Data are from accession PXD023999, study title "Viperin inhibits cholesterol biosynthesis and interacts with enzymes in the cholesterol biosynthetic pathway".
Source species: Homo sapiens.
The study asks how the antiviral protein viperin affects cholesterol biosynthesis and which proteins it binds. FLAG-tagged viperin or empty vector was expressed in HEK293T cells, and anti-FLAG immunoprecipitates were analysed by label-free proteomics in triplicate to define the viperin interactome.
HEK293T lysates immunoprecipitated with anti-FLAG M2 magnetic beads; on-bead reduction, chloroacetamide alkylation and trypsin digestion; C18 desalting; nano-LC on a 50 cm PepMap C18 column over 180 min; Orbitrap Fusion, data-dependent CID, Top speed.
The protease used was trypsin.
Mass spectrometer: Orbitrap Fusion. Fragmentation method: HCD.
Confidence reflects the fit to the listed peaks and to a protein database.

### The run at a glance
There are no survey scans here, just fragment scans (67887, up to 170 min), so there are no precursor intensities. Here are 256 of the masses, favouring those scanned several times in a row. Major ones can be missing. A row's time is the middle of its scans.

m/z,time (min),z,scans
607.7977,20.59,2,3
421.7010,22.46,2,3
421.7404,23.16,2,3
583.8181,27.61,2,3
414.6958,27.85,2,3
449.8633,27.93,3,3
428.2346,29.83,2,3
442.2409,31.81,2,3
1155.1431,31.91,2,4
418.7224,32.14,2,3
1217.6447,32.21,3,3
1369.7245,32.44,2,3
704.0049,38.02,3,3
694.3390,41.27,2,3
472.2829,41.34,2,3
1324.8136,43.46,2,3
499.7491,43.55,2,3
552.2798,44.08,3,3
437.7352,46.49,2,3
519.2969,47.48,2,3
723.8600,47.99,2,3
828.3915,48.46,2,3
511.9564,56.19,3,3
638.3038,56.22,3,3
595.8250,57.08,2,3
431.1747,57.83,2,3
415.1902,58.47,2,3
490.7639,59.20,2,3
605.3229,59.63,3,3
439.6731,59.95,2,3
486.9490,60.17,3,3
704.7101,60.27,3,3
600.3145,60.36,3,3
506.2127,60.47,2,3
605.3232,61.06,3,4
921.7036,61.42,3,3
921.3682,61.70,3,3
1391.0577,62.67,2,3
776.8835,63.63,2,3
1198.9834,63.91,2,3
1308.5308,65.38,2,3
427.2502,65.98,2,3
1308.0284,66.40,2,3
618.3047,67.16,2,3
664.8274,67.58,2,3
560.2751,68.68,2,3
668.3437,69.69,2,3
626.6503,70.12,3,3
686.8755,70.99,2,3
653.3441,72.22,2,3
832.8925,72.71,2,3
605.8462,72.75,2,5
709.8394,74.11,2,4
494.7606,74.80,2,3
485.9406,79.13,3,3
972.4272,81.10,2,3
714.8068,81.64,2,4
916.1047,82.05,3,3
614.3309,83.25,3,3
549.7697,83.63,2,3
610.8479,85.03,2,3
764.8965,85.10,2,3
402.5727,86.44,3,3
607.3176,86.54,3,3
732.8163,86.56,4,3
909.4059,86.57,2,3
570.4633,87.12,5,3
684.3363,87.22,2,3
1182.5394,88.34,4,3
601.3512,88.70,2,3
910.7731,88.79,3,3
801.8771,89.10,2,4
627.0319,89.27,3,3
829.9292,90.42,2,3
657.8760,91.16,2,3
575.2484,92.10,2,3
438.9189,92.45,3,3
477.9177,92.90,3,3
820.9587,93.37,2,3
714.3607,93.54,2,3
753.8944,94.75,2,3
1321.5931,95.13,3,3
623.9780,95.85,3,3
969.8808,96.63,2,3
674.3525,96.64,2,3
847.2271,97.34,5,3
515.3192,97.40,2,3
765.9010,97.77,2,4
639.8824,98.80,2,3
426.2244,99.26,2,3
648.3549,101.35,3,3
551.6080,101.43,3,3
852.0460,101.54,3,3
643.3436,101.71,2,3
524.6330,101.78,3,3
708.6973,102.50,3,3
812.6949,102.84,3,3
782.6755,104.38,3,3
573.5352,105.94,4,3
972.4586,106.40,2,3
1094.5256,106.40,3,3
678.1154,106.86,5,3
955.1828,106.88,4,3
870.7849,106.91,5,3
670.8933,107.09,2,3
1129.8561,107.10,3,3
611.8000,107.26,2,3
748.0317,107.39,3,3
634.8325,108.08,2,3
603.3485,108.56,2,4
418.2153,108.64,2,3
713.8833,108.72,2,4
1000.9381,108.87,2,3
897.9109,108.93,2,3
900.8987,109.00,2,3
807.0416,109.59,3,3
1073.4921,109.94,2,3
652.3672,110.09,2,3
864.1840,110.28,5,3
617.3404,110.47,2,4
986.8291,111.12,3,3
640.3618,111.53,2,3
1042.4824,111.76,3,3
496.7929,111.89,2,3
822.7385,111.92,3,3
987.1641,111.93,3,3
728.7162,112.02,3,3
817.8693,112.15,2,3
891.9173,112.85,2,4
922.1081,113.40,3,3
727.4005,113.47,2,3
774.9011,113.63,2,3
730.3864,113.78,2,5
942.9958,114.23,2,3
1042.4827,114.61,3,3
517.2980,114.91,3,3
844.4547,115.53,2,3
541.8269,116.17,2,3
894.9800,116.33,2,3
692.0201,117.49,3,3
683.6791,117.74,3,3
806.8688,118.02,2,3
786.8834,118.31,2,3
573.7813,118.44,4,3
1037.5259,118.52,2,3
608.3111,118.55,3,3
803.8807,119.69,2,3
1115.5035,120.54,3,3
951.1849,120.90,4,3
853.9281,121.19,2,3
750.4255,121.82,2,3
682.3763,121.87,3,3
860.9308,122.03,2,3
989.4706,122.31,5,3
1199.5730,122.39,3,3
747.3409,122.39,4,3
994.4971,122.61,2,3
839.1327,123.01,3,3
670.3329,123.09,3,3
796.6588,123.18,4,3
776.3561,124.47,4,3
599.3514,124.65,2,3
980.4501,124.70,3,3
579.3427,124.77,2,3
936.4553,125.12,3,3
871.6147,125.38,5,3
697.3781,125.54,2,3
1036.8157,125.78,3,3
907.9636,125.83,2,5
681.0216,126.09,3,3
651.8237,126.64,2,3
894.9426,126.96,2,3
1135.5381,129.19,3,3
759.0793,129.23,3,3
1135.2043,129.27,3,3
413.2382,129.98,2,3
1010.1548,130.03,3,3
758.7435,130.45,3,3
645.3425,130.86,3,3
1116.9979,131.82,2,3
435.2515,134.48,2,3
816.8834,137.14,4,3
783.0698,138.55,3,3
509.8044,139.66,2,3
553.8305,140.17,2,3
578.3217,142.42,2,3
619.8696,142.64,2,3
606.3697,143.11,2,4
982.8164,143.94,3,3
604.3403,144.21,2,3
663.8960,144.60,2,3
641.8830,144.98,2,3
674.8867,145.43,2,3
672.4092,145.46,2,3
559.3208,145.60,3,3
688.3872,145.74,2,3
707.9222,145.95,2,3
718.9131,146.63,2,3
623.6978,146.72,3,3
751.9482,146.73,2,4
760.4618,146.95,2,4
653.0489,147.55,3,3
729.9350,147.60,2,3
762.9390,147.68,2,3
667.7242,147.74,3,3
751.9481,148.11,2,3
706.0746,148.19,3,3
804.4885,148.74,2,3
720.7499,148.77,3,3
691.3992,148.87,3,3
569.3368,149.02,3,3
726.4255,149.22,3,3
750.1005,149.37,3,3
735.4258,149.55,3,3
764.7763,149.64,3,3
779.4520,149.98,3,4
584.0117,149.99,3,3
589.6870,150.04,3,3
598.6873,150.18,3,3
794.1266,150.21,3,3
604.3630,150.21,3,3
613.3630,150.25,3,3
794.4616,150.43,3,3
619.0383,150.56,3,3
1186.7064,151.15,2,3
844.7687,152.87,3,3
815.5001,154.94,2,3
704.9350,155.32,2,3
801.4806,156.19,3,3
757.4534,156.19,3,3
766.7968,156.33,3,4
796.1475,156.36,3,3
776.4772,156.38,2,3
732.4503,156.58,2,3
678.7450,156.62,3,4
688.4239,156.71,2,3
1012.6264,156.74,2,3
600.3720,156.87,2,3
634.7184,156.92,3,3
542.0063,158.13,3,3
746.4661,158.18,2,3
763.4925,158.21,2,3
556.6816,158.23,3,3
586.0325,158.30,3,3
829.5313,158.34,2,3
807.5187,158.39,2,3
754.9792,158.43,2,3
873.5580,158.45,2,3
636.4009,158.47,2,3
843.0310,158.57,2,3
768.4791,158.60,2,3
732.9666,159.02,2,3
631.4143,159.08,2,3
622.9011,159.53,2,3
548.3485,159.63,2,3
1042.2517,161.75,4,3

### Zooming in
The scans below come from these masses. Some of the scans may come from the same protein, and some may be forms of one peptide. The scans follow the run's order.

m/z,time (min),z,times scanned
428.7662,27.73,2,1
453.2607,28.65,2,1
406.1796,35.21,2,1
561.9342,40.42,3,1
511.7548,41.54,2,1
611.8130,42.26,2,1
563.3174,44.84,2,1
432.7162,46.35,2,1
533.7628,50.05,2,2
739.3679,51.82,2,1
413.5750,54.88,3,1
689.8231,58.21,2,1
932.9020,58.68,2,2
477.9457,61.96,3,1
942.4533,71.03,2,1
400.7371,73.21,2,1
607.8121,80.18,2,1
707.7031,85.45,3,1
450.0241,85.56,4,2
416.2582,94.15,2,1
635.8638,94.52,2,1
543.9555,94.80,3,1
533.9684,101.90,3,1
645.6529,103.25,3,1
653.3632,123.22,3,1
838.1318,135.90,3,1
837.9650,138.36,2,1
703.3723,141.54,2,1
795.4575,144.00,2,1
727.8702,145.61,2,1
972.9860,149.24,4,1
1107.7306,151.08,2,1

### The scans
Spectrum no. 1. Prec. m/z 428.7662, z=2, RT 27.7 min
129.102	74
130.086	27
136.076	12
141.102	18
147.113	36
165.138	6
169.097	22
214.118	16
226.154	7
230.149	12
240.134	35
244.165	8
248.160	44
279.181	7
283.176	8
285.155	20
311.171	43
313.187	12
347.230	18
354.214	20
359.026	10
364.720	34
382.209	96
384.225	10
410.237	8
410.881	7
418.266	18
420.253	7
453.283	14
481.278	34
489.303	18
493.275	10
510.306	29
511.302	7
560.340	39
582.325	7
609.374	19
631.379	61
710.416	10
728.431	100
First choice: KKLENPK [45%]; else PAAKQLTK [15%]; else anything else [40%]
Source protein: ATP-dependent RNA helicase DHX29 (DHX29, Q7Z478), if the peptide is right
Assignments under the best match: 147.113 y1+, 244.165 y2+, 728.431 y6+, 364.720 y6++, 710.416 b6+, 129.102 y1-H2O+, 130.086 y1-NH3+, 226.154 y2-H2O+, 582.325 y5-H2O+, 420.253 precursor-NH3++

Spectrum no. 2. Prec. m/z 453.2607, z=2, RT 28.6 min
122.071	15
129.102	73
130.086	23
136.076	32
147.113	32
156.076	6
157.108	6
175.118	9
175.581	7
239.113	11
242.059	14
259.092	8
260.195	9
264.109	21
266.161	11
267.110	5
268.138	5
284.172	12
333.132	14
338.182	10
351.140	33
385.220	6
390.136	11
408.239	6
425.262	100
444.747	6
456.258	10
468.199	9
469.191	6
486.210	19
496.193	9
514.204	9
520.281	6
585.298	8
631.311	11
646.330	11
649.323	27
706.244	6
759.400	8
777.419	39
First choice: KKEEMLK [99%]
Source protein: Protein DEK (DEK, P35659)
Assignments: 147.113 y1+, 260.195 y2+, 520.281 y4+, 649.323 y5+, 777.419 y6+, 646.330 b5+, 759.400 b6+, 129.102 y1-H2O+, 130.086 y1-NH3+, 631.311 y5-H2O+, 444.747 precursor-NH3++, 390.136 internal EEM

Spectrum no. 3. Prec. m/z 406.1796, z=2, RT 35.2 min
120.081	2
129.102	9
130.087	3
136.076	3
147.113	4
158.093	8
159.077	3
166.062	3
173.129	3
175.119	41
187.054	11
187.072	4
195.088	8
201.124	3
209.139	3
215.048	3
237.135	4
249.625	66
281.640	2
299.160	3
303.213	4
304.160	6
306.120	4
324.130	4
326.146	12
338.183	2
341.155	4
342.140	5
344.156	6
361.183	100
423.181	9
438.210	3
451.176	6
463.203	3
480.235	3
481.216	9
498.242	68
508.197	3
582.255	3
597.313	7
First choice: C(pyrocam)AVHGER [75%]; else anything else [25%]
Source protein: E3 ubiquitin-protein ligase TRIM21 (TRIM21, P19474), if the peptide is right
Assignments: 175.119 y1+, 304.160 y2+, 361.183 y3+, 498.242 y4+, 249.625 y4++, 597.313 y5+, 299.160 y5++, 215.048 b2+, 451.176 b4+, 508.197 b5+, 158.093 y1-NH3+, 344.156 y3-NH3+, 480.235 y4-H2O+, 481.216 y4-NH3+, 187.054 a2+, 423.181 a4+, 159.077 internal GE-CO, 187.072 internal GE, 195.088 internal HG, 209.139 internal VH-CO, 237.135 internal VH, 306.120 internal HGE-H2O, 324.130 internal HGE

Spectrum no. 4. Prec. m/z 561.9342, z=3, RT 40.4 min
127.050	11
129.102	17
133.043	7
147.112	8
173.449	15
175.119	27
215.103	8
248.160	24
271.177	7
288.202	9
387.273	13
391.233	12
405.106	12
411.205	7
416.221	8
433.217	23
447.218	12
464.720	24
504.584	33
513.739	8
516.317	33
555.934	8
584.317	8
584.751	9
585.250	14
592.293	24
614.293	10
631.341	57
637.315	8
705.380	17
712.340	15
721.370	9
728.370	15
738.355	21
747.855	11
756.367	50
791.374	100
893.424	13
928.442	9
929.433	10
First choice: GDGARPTTHC(cam)DEVLR [99%]
Source protein: TELO2-interacting protein 2 (TTI2, Q6NXR4)
Assignments: 175.119 y1+, 288.202 y2+, 387.273 y3+, 516.317 y4+, 631.341 y5+, 791.374 y6+, 928.442 y7+, 464.720 y7++, 614.293 y10++, 504.584 y13+++, 756.367 b8+, 893.424 b9+, 447.218 b9++, 584.751 b11++, 271.177 y2-NH3+, 747.855 y13-NH3++, 637.315 b7-H2O+, 738.355 b8-H2O+, 728.370 a8+, 555.934 precursor-H2O+++, 405.106 internal C(cam)DE, 133.043 immonium C(cam)

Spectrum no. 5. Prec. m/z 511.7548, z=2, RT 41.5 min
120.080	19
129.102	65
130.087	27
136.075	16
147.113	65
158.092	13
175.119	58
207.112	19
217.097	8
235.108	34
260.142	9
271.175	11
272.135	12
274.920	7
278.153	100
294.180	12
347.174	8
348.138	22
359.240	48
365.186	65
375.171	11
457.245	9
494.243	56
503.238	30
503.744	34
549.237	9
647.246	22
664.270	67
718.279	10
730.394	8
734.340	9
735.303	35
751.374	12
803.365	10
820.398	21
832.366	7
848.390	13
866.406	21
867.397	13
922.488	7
First choice: RDNYDALR [99%]
Source protein: Inactive ubiquitin thioesterase OTULINL (OTULINL, Q9NUU6)
Assignments: 175.119 y1+, 359.240 y3+, 751.374 y6+, 866.406 y7+, 272.135 b2+, 549.237 b4+, 664.270 b5+, 735.303 b6+, 848.390 b7+, 158.092 y1-NH3+, 271.175 y2-NH3+, 457.245 y4-NH3+, 734.340 y6-NH3+, 647.246 b5-NH3+, 718.279 b6-NH3+, 820.398 a7+, 503.238 precursor-NH3++, 136.075 immonium Y, 503.744 precursor-NH3++ M+1

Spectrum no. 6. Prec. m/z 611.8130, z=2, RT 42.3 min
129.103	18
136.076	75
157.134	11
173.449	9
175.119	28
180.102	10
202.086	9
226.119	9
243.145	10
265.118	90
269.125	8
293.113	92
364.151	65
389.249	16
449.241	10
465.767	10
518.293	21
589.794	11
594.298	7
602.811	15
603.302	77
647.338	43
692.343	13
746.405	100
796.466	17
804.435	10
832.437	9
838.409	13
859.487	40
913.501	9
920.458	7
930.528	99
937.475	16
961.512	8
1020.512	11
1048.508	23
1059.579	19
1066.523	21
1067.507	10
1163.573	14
First choice: REVFQTASER [99%]
Source protein: MMS19 nucleotide excision repair protein homolog (MMS19, Q96T76)
Assignments: 175.119 y1+, 838.409 y7+, 937.475 y8+, 1066.523 y9+, 832.437 b7+, 1048.508 b9+, 920.458 y8-NH3+, 269.125 b2-NH3+, 804.435 a7+, 1020.512 a9+, 602.811 precursor-H2O++, 603.302 precursor-NH3++

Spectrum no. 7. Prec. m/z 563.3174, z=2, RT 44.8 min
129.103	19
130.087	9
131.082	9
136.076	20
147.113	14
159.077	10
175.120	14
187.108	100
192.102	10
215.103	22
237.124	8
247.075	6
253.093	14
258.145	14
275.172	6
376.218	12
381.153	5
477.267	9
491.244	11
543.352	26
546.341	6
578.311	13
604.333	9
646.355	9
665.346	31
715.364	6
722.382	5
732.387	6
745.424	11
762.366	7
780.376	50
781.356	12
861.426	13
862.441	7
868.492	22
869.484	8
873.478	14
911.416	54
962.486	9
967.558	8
First choice: SAVSTHPSIVK [80%]; else anything else [20%]
Source protein: MMS19 nucleotide excision repair protein homolog (MMS19, Q96T76), if the peptide is right
Assignments: 147.113 y1+, 543.352 y5+, 868.492 y8+, 967.558 y9+, 159.077 b2+, 258.145 b3+, 129.103 y1-H2O+, 130.087 y1-NH3+, 862.441 b9-H2O+, 131.082 a2+

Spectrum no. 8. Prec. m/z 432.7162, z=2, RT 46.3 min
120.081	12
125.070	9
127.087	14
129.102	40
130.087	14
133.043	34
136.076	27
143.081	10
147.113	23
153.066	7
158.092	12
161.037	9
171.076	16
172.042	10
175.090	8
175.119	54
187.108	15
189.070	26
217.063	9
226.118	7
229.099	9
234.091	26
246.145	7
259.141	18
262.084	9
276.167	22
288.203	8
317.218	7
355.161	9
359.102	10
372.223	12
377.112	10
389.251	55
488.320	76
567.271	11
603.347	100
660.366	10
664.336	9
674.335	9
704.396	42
First choice: C(cam)TDVLTR [99%]
Source protein: MMS19 nucleotide excision repair protein homolog (MMS19, Q96T76)
Assignments: 175.119 y1+, 276.167 y2+, 389.251 y3+, 488.320 y4+, 603.347 y5+, 704.396 y6+, 262.084 b2+, 377.112 b3+, 158.092 y1-NH3+, 259.141 y2-NH3+, 372.223 y3-NH3+, 359.102 b3-H2O+, 133.043 a1+, 234.091 a2+

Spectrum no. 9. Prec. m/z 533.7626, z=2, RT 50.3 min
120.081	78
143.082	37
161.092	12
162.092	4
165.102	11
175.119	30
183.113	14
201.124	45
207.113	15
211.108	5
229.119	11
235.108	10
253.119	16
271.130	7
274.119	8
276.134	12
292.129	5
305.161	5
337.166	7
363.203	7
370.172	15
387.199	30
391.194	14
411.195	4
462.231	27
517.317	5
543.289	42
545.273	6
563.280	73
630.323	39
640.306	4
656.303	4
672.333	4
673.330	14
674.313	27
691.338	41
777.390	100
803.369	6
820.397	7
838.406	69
First choice: EVFQTASER [99%]
Source protein: MMS19 nucleotide excision repair protein homolog (MMS19, Q96T76)
Assignments: 175.119 y1+, 391.194 y3+, 462.231 y4+, 563.280 y5+, 691.338 y6+, 838.406 y7+, 229.119 b2+, 545.273 y5-H2O+, 673.330 y6-H2O+, 674.313 y6-NH3+, 337.166 y6-H2O++, 820.397 y7-H2O+, 411.195 y7-NH3++, 211.108 b2-H2O+, 201.124 a2+, 276.134 internal FQ, 120.081 immonium F

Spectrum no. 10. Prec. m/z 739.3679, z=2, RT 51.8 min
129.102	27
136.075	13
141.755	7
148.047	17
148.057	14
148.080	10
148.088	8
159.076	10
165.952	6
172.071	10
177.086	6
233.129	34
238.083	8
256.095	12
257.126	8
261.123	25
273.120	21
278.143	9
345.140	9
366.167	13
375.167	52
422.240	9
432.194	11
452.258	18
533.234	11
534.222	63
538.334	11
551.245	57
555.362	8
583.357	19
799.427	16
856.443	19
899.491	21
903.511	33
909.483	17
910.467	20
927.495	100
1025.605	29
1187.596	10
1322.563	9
First choice: KVQQVSEGAPYNGT [90%]
Source protein: TELO2-interacting protein 2 (TTI2, Q6NXR4)
Assignments: 177.086 y2+, 551.245 y5+, 583.357 b5+, 799.427 b7+, 856.443 b8+, 927.495 b9+, 1187.596 b11+, 159.076 y2-H2O+, 273.120 y3-H2O+, 533.234 y5-H2O+, 534.222 y5-NH3+, 909.483 b9-H2O+, 910.467 b9-NH3+, 555.362 a5+, 899.491 a9+, 172.071 internal NG, 233.129 internal PY-CO, 261.123 internal PY, 345.140 internal SEGA, 375.167 internal PYN, 136.075 immonium Y

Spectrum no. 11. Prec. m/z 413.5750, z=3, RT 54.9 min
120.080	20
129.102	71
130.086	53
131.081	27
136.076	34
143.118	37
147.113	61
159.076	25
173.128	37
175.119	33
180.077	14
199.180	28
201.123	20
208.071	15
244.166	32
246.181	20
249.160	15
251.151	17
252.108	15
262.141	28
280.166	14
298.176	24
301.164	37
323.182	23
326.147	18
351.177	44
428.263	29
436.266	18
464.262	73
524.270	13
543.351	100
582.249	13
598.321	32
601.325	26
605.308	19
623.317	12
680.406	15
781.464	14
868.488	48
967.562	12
First choice: LSAVSTHPSIVK [99%]
Source protein: MMS19 nucleotide excision repair protein homolog (MMS19, Q96T76)
Assignments: 147.113 y1+, 246.181 y2+, 543.351 y5+, 680.406 y6+, 781.464 y7+, 868.488 y8+, 967.562 y9+, 201.123 b2+, 129.102 y1-H2O+, 130.086 y1-NH3+, 173.128 a2+, 244.166 a3+, 280.166 internal PSI-H2O, 298.176 internal PSI, 326.147 internal STH

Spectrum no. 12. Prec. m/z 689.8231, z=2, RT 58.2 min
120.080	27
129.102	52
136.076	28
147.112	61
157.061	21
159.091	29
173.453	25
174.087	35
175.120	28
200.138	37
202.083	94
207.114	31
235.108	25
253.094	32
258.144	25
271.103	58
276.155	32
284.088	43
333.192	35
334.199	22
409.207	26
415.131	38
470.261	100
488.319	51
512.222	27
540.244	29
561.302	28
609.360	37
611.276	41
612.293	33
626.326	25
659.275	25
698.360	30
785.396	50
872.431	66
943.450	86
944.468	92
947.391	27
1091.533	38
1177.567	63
First choice: NSSFASSHEVWK [99%]
Source protein: DNA-directed RNA polymerase III subunit RPC6 (POLR3F, Q9H1D9)
Assignments: 147.112 y1+, 333.192 y2+, 561.302 y4+, 698.360 y5+, 785.396 y6+, 872.431 y7+, 943.450 y8+, 1177.567 y10+, 202.083 b2+, 947.391 b9+, 129.102 y1-H2O+, 271.103 b3-H2O+, 174.087 a2+, 207.114 internal SF-CO, 235.108 internal SF, 120.080 immonium F, 159.091 immonium W

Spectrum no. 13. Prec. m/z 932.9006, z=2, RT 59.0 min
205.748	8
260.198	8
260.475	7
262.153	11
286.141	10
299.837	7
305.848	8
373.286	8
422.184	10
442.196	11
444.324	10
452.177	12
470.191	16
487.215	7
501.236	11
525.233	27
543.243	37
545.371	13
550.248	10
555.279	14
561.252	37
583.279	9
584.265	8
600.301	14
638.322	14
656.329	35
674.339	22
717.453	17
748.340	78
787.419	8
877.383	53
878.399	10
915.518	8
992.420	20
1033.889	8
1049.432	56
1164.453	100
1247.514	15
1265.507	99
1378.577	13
First choice: VGESNLTN(deam)GDEPTQC(cam)SR [99%]
Source protein: MMS19 nucleotide excision repair protein homolog (MMS19, Q96T76)
Assignments: 262.153 y2+, 422.184 y3+, 550.248 y4+, 748.340 y6+, 877.383 y7+, 992.420 y8+, 1049.432 y9+, 1164.453 y10+, 1265.507 y11+, 1378.577 y12+, 286.141 b3+, 487.215 b5+, 600.301 b6+, 1247.514 y11-H2O+, 470.191 b5-NH3+, 583.279 b6-NH3+

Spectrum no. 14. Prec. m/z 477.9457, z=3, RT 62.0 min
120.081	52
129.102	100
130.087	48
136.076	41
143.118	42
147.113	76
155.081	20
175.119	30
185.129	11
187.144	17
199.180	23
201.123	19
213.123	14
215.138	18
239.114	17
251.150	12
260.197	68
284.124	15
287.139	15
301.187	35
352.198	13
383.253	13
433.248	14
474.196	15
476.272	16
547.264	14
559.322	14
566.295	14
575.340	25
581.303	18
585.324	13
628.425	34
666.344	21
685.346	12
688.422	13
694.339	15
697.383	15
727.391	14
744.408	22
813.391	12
First choice: KTLYTHIVTDIK [90%]
Source protein: Protein SDA1 homolog (SDAD1, Q9NVU7)
Assignments: 147.113 y1+, 260.197 y2+, 476.272 y4+, 575.340 y5+, 688.422 y6+, 744.408 b6+, 129.102 y1-H2O+, 130.087 y1-NH3+, 213.123 b2-NH3+, 352.198 internal THI, 136.076 immonium Y

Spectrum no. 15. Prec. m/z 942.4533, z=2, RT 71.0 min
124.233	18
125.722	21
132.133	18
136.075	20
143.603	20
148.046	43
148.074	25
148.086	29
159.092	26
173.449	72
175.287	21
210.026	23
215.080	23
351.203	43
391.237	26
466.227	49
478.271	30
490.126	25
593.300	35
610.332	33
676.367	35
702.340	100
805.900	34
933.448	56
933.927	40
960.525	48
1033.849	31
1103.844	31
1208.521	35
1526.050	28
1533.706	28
First choice: WSYEDKDQRPLN(deam)GFK [60%]; else anything else [40%]
Source protein: MMS19 nucleotide excision repair protein homolog (MMS19, Q96T76), if the peptide is right
Assignments: 351.203 y3+, 466.227 y4+, 676.367 y6+, 960.525 y8+, 805.900 y13++, 1208.521 b9+, 1533.706 b12+, 933.448 precursor-H2O++, 933.927 precursor-NH3++, 136.075 immonium Y, 159.092 immonium W

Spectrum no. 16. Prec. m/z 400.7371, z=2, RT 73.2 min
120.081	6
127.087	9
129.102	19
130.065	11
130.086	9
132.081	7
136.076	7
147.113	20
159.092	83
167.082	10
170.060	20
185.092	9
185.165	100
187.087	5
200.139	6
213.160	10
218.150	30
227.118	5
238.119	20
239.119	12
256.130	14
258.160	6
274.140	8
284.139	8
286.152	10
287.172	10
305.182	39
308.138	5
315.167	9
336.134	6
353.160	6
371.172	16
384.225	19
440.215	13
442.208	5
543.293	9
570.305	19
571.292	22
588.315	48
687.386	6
First choice: LVWPSAK [95%]
Source protein: MMS19 nucleotide excision repair protein homolog (MMS19, Q96T76)
Assignments: 147.113 y1+, 218.150 y2+, 305.182 y3+, 588.315 y5+, 687.386 y6+, 213.160 b2+, 129.102 y1-H2O+, 130.086 y1-NH3+, 200.139 y2-H2O+, 287.172 y3-H2O+, 384.225 y4-H2O+, 570.305 y5-H2O+, 571.292 y5-NH3+, 185.165 a2+, 167.082 internal PS-H2O, 185.092 internal PS, 238.119 internal PSA-H2O, 256.130 internal PSA, 284.139 internal WP, 353.160 internal WPS-H2O, 371.172 internal WPS, 442.208 internal WPSA, 159.092 immonium W

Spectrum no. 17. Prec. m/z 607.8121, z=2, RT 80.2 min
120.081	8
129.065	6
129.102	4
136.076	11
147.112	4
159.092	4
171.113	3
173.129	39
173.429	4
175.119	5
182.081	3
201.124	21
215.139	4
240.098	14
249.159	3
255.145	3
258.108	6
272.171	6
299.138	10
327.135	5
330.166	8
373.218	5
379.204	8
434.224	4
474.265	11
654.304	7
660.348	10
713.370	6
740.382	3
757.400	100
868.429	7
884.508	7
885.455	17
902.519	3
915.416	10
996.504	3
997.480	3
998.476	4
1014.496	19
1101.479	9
First choice: SLEQPWTTPR [99%]
Source protein: TELO2-interacting protein 2 (TTI2, Q6NXR4)
Assignments: 175.119 y1+, 272.171 y2+, 373.218 y3+, 474.265 y4+, 660.348 y5+, 757.400 y6+, 379.204 y6++, 885.455 y7+, 1014.496 y8+, 201.124 b2+, 330.166 b3+, 255.145 y2-NH3+, 740.382 y6-NH3+, 868.429 y7-NH3+, 434.224 y7-H2O++, 997.480 y8-NH3+, 173.129 a2+, 240.098 internal EQ-H2O, 258.108 internal EQ, 159.092 immonium W, 998.476 y8-NH3+ M+1

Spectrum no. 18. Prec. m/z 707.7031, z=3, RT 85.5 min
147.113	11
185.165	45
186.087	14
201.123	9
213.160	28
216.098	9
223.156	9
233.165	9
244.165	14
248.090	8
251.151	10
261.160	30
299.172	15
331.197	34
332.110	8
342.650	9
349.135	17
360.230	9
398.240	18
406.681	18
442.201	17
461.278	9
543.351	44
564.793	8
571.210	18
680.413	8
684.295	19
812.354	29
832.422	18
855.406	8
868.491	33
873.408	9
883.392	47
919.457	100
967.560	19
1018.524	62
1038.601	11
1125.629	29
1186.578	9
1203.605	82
Against scan 11, the neutral mass is about 882.38 Da heavier. Recurring here: scan 11's y1+, y5+, y6+, y8+ and y9+.
First choice: HLC(cam)C(cam)LQALSAVSTHPSIVK [99%]
Source protein: MMS19 nucleotide excision repair protein homolog (MMS19, Q96T76)
Assignments: 147.113 y1+, 543.351 y5+, 680.413 y6+, 868.491 y8+, 967.560 y9+, 1038.601 y10+, 1125.629 y11+, 251.151 b2+, 571.210 b4+, 684.295 b5+, 342.650 b5++, 812.354 b6+, 406.681 b6++, 883.392 b7+, 442.201 b7++, 873.408 b16-NH3++, 223.156 a2+
Further peaks fit a co-eluting peptide: VLGQVSC(cam)ELVSPK, 2+, precursor 708.38. Ions: 213.160 b2+, 244.165 y2+, 331.197 y3+, 398.240 b4+, 832.422 y7+, 919.457 y8+, 1018.524 y9+, 1203.605 y11+

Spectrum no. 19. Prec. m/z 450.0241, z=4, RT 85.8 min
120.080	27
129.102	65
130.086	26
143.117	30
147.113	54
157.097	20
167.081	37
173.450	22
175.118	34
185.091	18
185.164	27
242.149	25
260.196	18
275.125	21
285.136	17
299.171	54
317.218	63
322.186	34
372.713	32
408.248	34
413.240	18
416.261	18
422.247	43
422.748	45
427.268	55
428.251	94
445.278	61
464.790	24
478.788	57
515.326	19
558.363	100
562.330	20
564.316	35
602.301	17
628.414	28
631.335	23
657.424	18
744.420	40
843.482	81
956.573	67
First choice: LKDHHLVIPSVLQGLK [99%]
Source protein: MMS19 nucleotide excision repair protein homolog (MMS19, Q96T76)
Assignments: 147.113 y1+, 260.196 y2+, 317.218 y3+, 445.278 y4+, 558.363 y5+, 657.424 y6+, 631.335 b5+, 744.420 b6+, 372.713 b6++, 843.482 b7+, 422.247 b7++, 956.573 b8+, 478.788 b8++, 129.102 y1-H2O+, 130.086 y1-NH3+, 427.268 y4-H2O+, 428.251 y4-NH3+, 413.240 b7-H2O++, 157.097 internal PS-CO, 167.081 internal PS-H2O, 185.091 internal PS, 242.149 internal LQ, 275.125 internal HH, 299.171 internal LQG, 422.748 b7++ M+1

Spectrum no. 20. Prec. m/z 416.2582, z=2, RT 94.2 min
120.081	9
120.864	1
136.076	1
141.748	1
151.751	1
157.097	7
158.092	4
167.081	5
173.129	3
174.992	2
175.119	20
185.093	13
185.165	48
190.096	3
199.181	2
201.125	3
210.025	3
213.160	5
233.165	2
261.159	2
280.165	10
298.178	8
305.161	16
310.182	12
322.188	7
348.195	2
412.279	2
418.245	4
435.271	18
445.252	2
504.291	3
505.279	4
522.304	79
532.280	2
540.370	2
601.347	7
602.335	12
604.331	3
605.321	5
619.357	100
First choice: VIPSLFR [99%]
Source protein: Inactive ubiquitin thioesterase OTULINL (OTULINL, Q9NUU6)
Assignments: 175.119 y1+, 322.188 y2+, 435.271 y3+, 522.304 y4+, 619.357 y5+, 310.182 y5++, 213.160 b2+, 158.092 y1-NH3+, 305.161 y2-NH3+, 418.245 y3-NH3+, 504.291 y4-H2O+, 505.279 y4-NH3+, 601.347 y5-H2O+, 602.335 y5-NH3+, 185.165 a2+, 157.097 internal PS-CO, 167.081 internal PS-H2O, 173.129 internal SL-CO, 185.093 internal PS, 201.125 internal SL, 233.165 internal LF-CO, 261.159 internal LF, 280.165 internal IPS-H2O, 298.178 internal IPS, 348.195 internal SLF, 120.081 immonium F

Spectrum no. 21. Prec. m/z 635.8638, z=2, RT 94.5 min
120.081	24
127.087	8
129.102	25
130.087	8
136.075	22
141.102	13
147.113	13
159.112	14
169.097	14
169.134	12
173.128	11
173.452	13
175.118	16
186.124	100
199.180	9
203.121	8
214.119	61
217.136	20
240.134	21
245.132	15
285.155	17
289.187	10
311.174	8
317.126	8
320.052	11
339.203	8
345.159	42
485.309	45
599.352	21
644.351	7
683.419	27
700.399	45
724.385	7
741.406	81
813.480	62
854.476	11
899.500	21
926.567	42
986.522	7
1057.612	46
First choice: NVMILTNPVAAK [99%]
Source protein: Testin (TES, Q9UGI8)
Assignments: 147.113 y1+, 289.187 y3+, 485.309 y5+, 599.352 y6+, 700.399 y7+, 813.480 y8+, 926.567 y9+, 1057.612 y10+, 214.119 b2+, 345.159 b3+, 129.102 y1-H2O+, 130.087 y1-NH3+, 186.124 a2+, 217.136 internal MI-CO, 245.132 internal MI, 311.174 internal NPV, 339.203 internal PVAA

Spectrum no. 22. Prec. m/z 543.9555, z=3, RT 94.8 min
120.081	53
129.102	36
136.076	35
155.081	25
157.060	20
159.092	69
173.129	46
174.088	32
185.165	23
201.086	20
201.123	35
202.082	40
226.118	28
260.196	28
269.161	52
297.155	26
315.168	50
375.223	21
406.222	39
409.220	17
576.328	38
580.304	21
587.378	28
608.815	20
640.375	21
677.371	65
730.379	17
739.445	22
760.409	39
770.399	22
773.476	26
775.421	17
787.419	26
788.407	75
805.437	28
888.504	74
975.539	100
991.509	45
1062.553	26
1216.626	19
First choice: NSLVGPAWQTGLHHL [99%]
Source protein: TELO2-interacting protein 2 (TTI2, Q6NXR4)
Assignments: 269.161 y2+, 406.222 y3+, 576.328 y5+, 677.371 y6+, 805.437 y7+, 991.509 y8+, 1062.553 y9+, 580.304 y10++, 1216.626 y11+, 608.815 y11++, 202.082 b2+, 315.168 b3+, 787.419 y7-H2O+, 788.407 y7-NH3+, 297.155 b3-H2O+, 174.088 a2+, 155.081 internal GP, 173.129 internal SL-CO, 201.123 internal SL, 226.118 internal GPA, 409.220 internal TGLH, 159.092 immonium W

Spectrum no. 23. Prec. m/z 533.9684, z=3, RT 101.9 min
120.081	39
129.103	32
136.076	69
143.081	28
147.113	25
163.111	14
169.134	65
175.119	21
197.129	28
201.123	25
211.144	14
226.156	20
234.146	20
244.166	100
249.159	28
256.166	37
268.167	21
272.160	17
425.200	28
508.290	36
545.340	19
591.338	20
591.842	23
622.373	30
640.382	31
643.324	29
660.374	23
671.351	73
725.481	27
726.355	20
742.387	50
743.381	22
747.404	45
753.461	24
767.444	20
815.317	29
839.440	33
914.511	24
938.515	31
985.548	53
First choice: AALYPVAFSSHLVPK [99%]
Source protein: MMS19 nucleotide excision repair protein homolog (MMS19, Q96T76)
Assignments: 147.113 y1+, 244.166 y2+, 767.444 y7+, 914.511 y8+, 985.548 y9+, 591.338 y11++, 143.081 b2+, 256.166 b3+, 129.103 y1-H2O+, 226.156 y2-H2O+, 268.167 internal PVA, 120.081 immonium F, 136.076 immonium Y, 591.842 y11++ M+1

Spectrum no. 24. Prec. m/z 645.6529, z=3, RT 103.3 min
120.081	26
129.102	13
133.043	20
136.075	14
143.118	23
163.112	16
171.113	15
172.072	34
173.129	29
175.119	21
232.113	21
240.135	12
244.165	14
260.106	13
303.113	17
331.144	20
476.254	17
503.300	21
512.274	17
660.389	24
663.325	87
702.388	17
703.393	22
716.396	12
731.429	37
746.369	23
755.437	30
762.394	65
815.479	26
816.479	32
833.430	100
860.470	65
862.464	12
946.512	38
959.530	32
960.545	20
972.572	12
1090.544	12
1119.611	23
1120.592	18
First choice: GNMVAQSSDVIAVC(cam)QSLR [90%]
Source protein: MMS19 nucleotide excision repair protein homolog (MMS19, Q96T76)
Assignments: 175.119 y1+, 663.325 y5+, 762.394 y6+, 833.430 y7+, 946.512 y8+, 172.072 b2+, 303.113 b3+, 331.144 internal AVC(cam), 133.043 immonium C(cam)

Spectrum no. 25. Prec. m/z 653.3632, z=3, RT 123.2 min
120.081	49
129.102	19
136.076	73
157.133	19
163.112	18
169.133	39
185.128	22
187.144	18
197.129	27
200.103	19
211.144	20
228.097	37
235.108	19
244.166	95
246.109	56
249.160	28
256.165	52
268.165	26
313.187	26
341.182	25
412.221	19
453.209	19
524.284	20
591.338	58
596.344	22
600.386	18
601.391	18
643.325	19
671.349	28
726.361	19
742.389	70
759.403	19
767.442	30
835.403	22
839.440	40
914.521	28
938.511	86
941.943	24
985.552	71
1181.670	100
Compared with scan 23, this peptide measures about 358.18 Da heavier. The peaks in common include scan 23's y2+, y7+, y9+ and y11++.
First choice: SGTLAALYPVAFSSHLVPK [90%]
Source protein: MMS19 nucleotide excision repair protein homolog (MMS19, Q96T76)
Assignments: 244.166 y2+, 767.442 y7+, 985.552 y9+, 1181.670 y11+, 591.338 y11++, 246.109 b3+, 129.102 y1-H2O+, 228.097 b3-H2O+, 341.182 b4-H2O+, 412.221 b5-H2O+, 596.344 b7-H2O+, 759.403 b8-H2O+, 157.133 internal LA-CO, 169.133 internal PV-CO, 185.128 internal LA, 197.129 internal PV, 235.108 internal FS, 256.165 internal LAA, 268.165 internal PVA, 120.081 immonium F, 136.076 immonium Y

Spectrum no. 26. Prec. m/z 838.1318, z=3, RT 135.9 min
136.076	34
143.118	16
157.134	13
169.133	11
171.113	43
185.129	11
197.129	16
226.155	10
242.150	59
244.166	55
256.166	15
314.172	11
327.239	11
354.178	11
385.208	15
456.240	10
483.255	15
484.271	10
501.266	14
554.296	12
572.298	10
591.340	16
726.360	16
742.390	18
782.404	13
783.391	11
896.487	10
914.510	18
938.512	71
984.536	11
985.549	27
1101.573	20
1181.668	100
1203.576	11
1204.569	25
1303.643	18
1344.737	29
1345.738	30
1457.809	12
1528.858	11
Relative to scan 25, the neutral mass is about 554.31 Da heavier. The peaks in common include that scan's y2+, y9+, y11+ and y11++.
First choice: VAALEASGTLAALYPVAFSSHLVPK [90%]
Source protein: MMS19 nucleotide excision repair protein homolog (MMS19, Q96T76)
Assignments: 244.166 y2+, 914.510 y8+, 985.549 y9+, 1181.668 y11+, 591.340 y11++, 1344.737 y12+, 1457.809 y13+, 1528.858 y14+, 171.113 b2+, 242.150 b3+, 984.536 b11+, 226.155 y2-H2O+, 782.404 b9-H2O+, 143.118 a2+, 157.134 internal AL-CO, 169.133 internal PV-CO, 185.129 internal AL, 197.129 internal PV, 256.166 internal AAL, 314.172 internal ALE, 385.208 internal AALE, 136.076 immonium Y, 1345.738 y12+ M+1

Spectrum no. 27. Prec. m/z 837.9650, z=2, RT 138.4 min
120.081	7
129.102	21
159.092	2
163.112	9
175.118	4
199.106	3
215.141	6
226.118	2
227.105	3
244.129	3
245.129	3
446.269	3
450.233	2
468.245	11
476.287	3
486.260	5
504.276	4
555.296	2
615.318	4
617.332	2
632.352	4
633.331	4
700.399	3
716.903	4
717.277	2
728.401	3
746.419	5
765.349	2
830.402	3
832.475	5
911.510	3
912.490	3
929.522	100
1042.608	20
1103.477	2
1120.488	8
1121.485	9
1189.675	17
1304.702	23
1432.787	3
First choice: ELKDFLPSLWASIR [99%]
Source protein: MMS19 nucleotide excision repair protein homolog (MMS19, Q96T76)
Assignments: 175.118 y1+, 446.269 y4+, 632.352 y5+, 832.475 y7+, 929.522 y8+, 1042.608 y9+, 1189.675 y10+, 1304.702 y11+, 1432.787 y12+, 716.903 y12++, 486.260 b4+, 633.331 b5+, 746.419 b6+, 911.510 y8-H2O+, 468.245 b4-H2O+, 615.318 b5-H2O+, 728.401 b6-H2O+, 912.490 b8-H2O+, 215.141 a2+, 244.129 internal KD, 555.296 internal PSLWA, 120.081 immonium F, 159.092 immonium W

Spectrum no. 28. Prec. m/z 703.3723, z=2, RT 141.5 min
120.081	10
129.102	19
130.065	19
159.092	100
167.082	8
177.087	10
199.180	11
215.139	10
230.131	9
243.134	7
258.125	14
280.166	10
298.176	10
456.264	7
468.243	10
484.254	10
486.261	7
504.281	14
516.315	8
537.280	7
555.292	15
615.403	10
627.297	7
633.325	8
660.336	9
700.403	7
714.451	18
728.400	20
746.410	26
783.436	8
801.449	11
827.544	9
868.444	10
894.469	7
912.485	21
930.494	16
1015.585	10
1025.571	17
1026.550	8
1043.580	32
Relative to scan 27, this peptide measures about 269.19 Da lighter. The peaks in common include that scan's b4+, b5+ and b6+. Moved by the same mass: that scan's y4+ to 177.087 (y2+ here), y8+ to 660.336 (y6+ here).
First choice: ELKDFLPSLWAS [99%]
Source protein: MMS19 nucleotide excision repair protein homolog (MMS19, Q96T76)
Assignments: 177.087 y2+, 660.336 y6+, 243.134 b2+, 486.261 b4+, 633.325 b5+, 746.410 b6+, 930.494 b8+, 1043.580 b9+, 468.243 b4-H2O+, 728.400 b6-H2O+, 912.485 b8-H2O+, 1025.571 b9-H2O+, 1026.550 b9-NH3+, 215.139 a2+, 1015.585 a9+, 230.131 internal WA-CO, 258.125 internal WA, 280.166 internal LPS-H2O, 298.176 internal LPS, 484.254 internal PSLW, 504.281 internal LKDF, 555.292 internal PSLWA, 120.081 immonium F, 159.092 immonium W

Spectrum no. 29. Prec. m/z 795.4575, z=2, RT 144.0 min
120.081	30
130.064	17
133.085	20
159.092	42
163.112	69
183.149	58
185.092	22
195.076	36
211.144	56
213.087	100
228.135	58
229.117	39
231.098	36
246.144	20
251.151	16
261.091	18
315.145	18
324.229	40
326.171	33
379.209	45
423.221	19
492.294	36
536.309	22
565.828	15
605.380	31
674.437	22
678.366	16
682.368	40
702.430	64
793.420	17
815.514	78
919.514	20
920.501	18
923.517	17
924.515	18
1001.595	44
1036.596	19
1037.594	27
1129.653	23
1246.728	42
First choice: ETLPLLLQHLWQV [99%]
Source protein: MMS19 nucleotide excision repair protein homolog (MMS19, Q96T76)
Assignments: 246.144 y2+, 682.368 y5+, 923.517 y7+, 1036.596 y8+, 1246.728 y10+, 231.098 b2+, 228.135 y2-H2O+, 229.117 y2-NH3+, 213.087 b2-H2O+, 326.171 b3-H2O+, 423.221 b4-H2O+, 536.309 b5-H2O+, 324.229 internal LPL, 379.209 internal LQH, 492.294 internal LLQH, 702.430 internal PLLLQH, 159.092 immonium W, 924.515 y7+ M+1

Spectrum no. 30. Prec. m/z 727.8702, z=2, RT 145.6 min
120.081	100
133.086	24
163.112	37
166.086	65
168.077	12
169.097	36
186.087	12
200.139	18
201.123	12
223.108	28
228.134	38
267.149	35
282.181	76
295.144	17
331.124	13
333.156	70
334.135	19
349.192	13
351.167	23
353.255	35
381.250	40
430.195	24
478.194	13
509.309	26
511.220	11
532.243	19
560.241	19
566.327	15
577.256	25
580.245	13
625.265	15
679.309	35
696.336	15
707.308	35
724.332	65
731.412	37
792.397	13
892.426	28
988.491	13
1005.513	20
First choice: FFTDNVPALVQGF [99%]
Source protein: MMS19 nucleotide excision repair protein homolog (MMS19, Q96T76)
Assignments: 166.086 y1+, 223.108 y2+, 351.167 y3+, 731.412 y7+, 295.144 b2+, 511.220 b4+, 625.265 b5+, 724.332 b6+, 892.426 b8+, 1005.513 b9+, 333.156 y3-H2O+, 707.308 b6-NH3+, 988.491 b9-NH3+, 267.149 a2+, 696.336 a6+, 169.097 internal PA, 186.087 internal QG, 200.139 internal VQ-CO, 228.134 internal VQ, 282.181 internal PAL, 331.124 internal TDN, 381.250 internal VPAL, 430.195 internal TDNV, 478.194 internal FTDN, 509.309 internal PALVQ, 566.327 internal PALVQG, 120.081 immonium F

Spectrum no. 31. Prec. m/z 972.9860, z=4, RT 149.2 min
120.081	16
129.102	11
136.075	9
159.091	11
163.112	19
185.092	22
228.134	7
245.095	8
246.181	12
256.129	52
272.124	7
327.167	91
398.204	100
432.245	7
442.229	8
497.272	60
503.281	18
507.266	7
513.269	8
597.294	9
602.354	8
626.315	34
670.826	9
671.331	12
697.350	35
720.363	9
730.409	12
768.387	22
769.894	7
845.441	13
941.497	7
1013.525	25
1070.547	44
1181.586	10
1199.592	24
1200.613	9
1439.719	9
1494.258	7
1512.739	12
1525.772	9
First choice: (ac)-AAAAAVEAAAPM(ox)GALWGLVHDFVVGQQEGPADQVAADVK [98%]
Source protein: MMS19 nucleotide excision repair protein homolog (MMS19, Q96T76)
Assignments: 246.181 y2+, 432.245 y4+, 503.281 y5+, 602.354 y6+, 730.409 y7+, 845.441 y8+, 1013.525 y10+, 507.266 y10++, 1070.547 y11+, 1199.592 y12+, 1512.739 y15+, 1525.772 y29++, 185.092 b2+, 256.129 b3+, 327.167 b4+, 398.204 b5+, 497.272 b6+, 626.315 b7+, 697.350 b8+, 768.387 b9+, 129.102 y1-H2O+, 1181.586 y12-H2O+, 228.134 a3+, 245.095 internal PM(ox), 272.124 internal EAA, 120.081 immonium F, 159.091 immonium W

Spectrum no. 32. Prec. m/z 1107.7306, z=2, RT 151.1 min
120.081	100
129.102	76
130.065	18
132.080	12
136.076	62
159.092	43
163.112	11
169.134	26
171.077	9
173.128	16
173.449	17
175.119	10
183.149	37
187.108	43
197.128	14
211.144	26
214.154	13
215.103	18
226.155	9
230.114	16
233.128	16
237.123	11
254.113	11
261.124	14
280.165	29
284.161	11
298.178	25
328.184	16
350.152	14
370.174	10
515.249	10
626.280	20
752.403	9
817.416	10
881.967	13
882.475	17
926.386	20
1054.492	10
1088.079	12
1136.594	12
First choice: no peptide assigned

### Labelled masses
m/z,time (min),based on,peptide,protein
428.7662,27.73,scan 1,KKLENPK (only a guess),"DHX29, if the peptide is right"
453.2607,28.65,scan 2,KKEEMLK,DEK
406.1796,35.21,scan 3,C(pyrocam)AVHGER (uncertain),"TRIM21, if the peptide is right"
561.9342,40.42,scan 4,GDGARPTTHC(cam)DEVLR,TTI2
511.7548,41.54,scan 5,RDNYDALR,OTULINL
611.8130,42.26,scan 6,REVFQTASER,MMS19
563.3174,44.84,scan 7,SAVSTHPSIVK (uncertain),"MMS19, if the peptide is right"
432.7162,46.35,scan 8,C(cam)TDVLTR,MMS19
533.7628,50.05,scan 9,EVFQTASER,MMS19
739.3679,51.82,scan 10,KVQQVSEGAPYNGT,TTI2
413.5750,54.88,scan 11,LSAVSTHPSIVK,MMS19
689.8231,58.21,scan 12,NSSFASSHEVWK,POLR3F
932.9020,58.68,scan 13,VGESNLTN(deam)GDEPTQC(cam)SR,MMS19
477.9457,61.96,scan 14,KTLYTHIVTDIK,SDAD1
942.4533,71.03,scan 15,WSYEDKDQRPLN(deam)GFK (uncertain),"MMS19, if the peptide is right"
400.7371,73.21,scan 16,LVWPSAK,MMS19
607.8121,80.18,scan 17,SLEQPWTTPR,TTI2
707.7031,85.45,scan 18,HLC(cam)C(cam)LQALSAVSTHPSIVK,MMS19
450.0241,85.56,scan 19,LKDHHLVIPSVLQGLK,MMS19
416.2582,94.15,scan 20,VIPSLFR,OTULINL
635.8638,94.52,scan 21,NVMILTNPVAAK,TES
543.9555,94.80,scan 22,NSLVGPAWQTGLHHL,TTI2
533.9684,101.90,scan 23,AALYPVAFSSHLVPK,MMS19
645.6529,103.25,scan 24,GNMVAQSSDVIAVC(cam)QSLR,MMS19
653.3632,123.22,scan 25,SGTLAALYPVAFSSHLVPK,MMS19
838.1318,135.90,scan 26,VAALEASGTLAALYPVAFSSHLVPK,MMS19
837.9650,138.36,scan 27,ELKDFLPSLWASIR,MMS19
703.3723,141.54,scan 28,ELKDFLPSLWAS,MMS19
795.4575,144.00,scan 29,ETLPLLLQHLWQV,MMS19
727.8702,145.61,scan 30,FFTDNVPALVQGF,MMS19
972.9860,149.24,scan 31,(ac)-AAAAAVEAAAPM(ox)GALWGLVHDFVVGQQEGPADQVAADVK,MMS19
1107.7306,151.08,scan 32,unassigned,-

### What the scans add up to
- Scans 4, 10, 17 and 22: 4 peptides of TELO2-interacting protein 2 (TTI2, Q6NXR4). These scans cover residues 132-146, 158-167, 330-344 and 495-508 of its 508 residues.
- Scans 5 and 20: 2 peptides of Inactive ubiquitin thioesterase OTULINL (OTULINL, Q9NUU6). These scans cover residues 135-142 and 263-269 of its 356 residues.
- Scans 6, 8, 9, 11, 13, 16, 18, 19, 23, 24, 25, 26, 27, 28, 29, 30 and 31: 17 peptides of MMS19 nucleotide excision repair protein homolog (MMS19, Q96T76). These scans cover residues 2-40, 99-114, 293-316, 367-373, 504-528, 535-583, 586-603, 848-854 and 868-880 of its 1030 residues. Scans 7 and 15 may belong here too.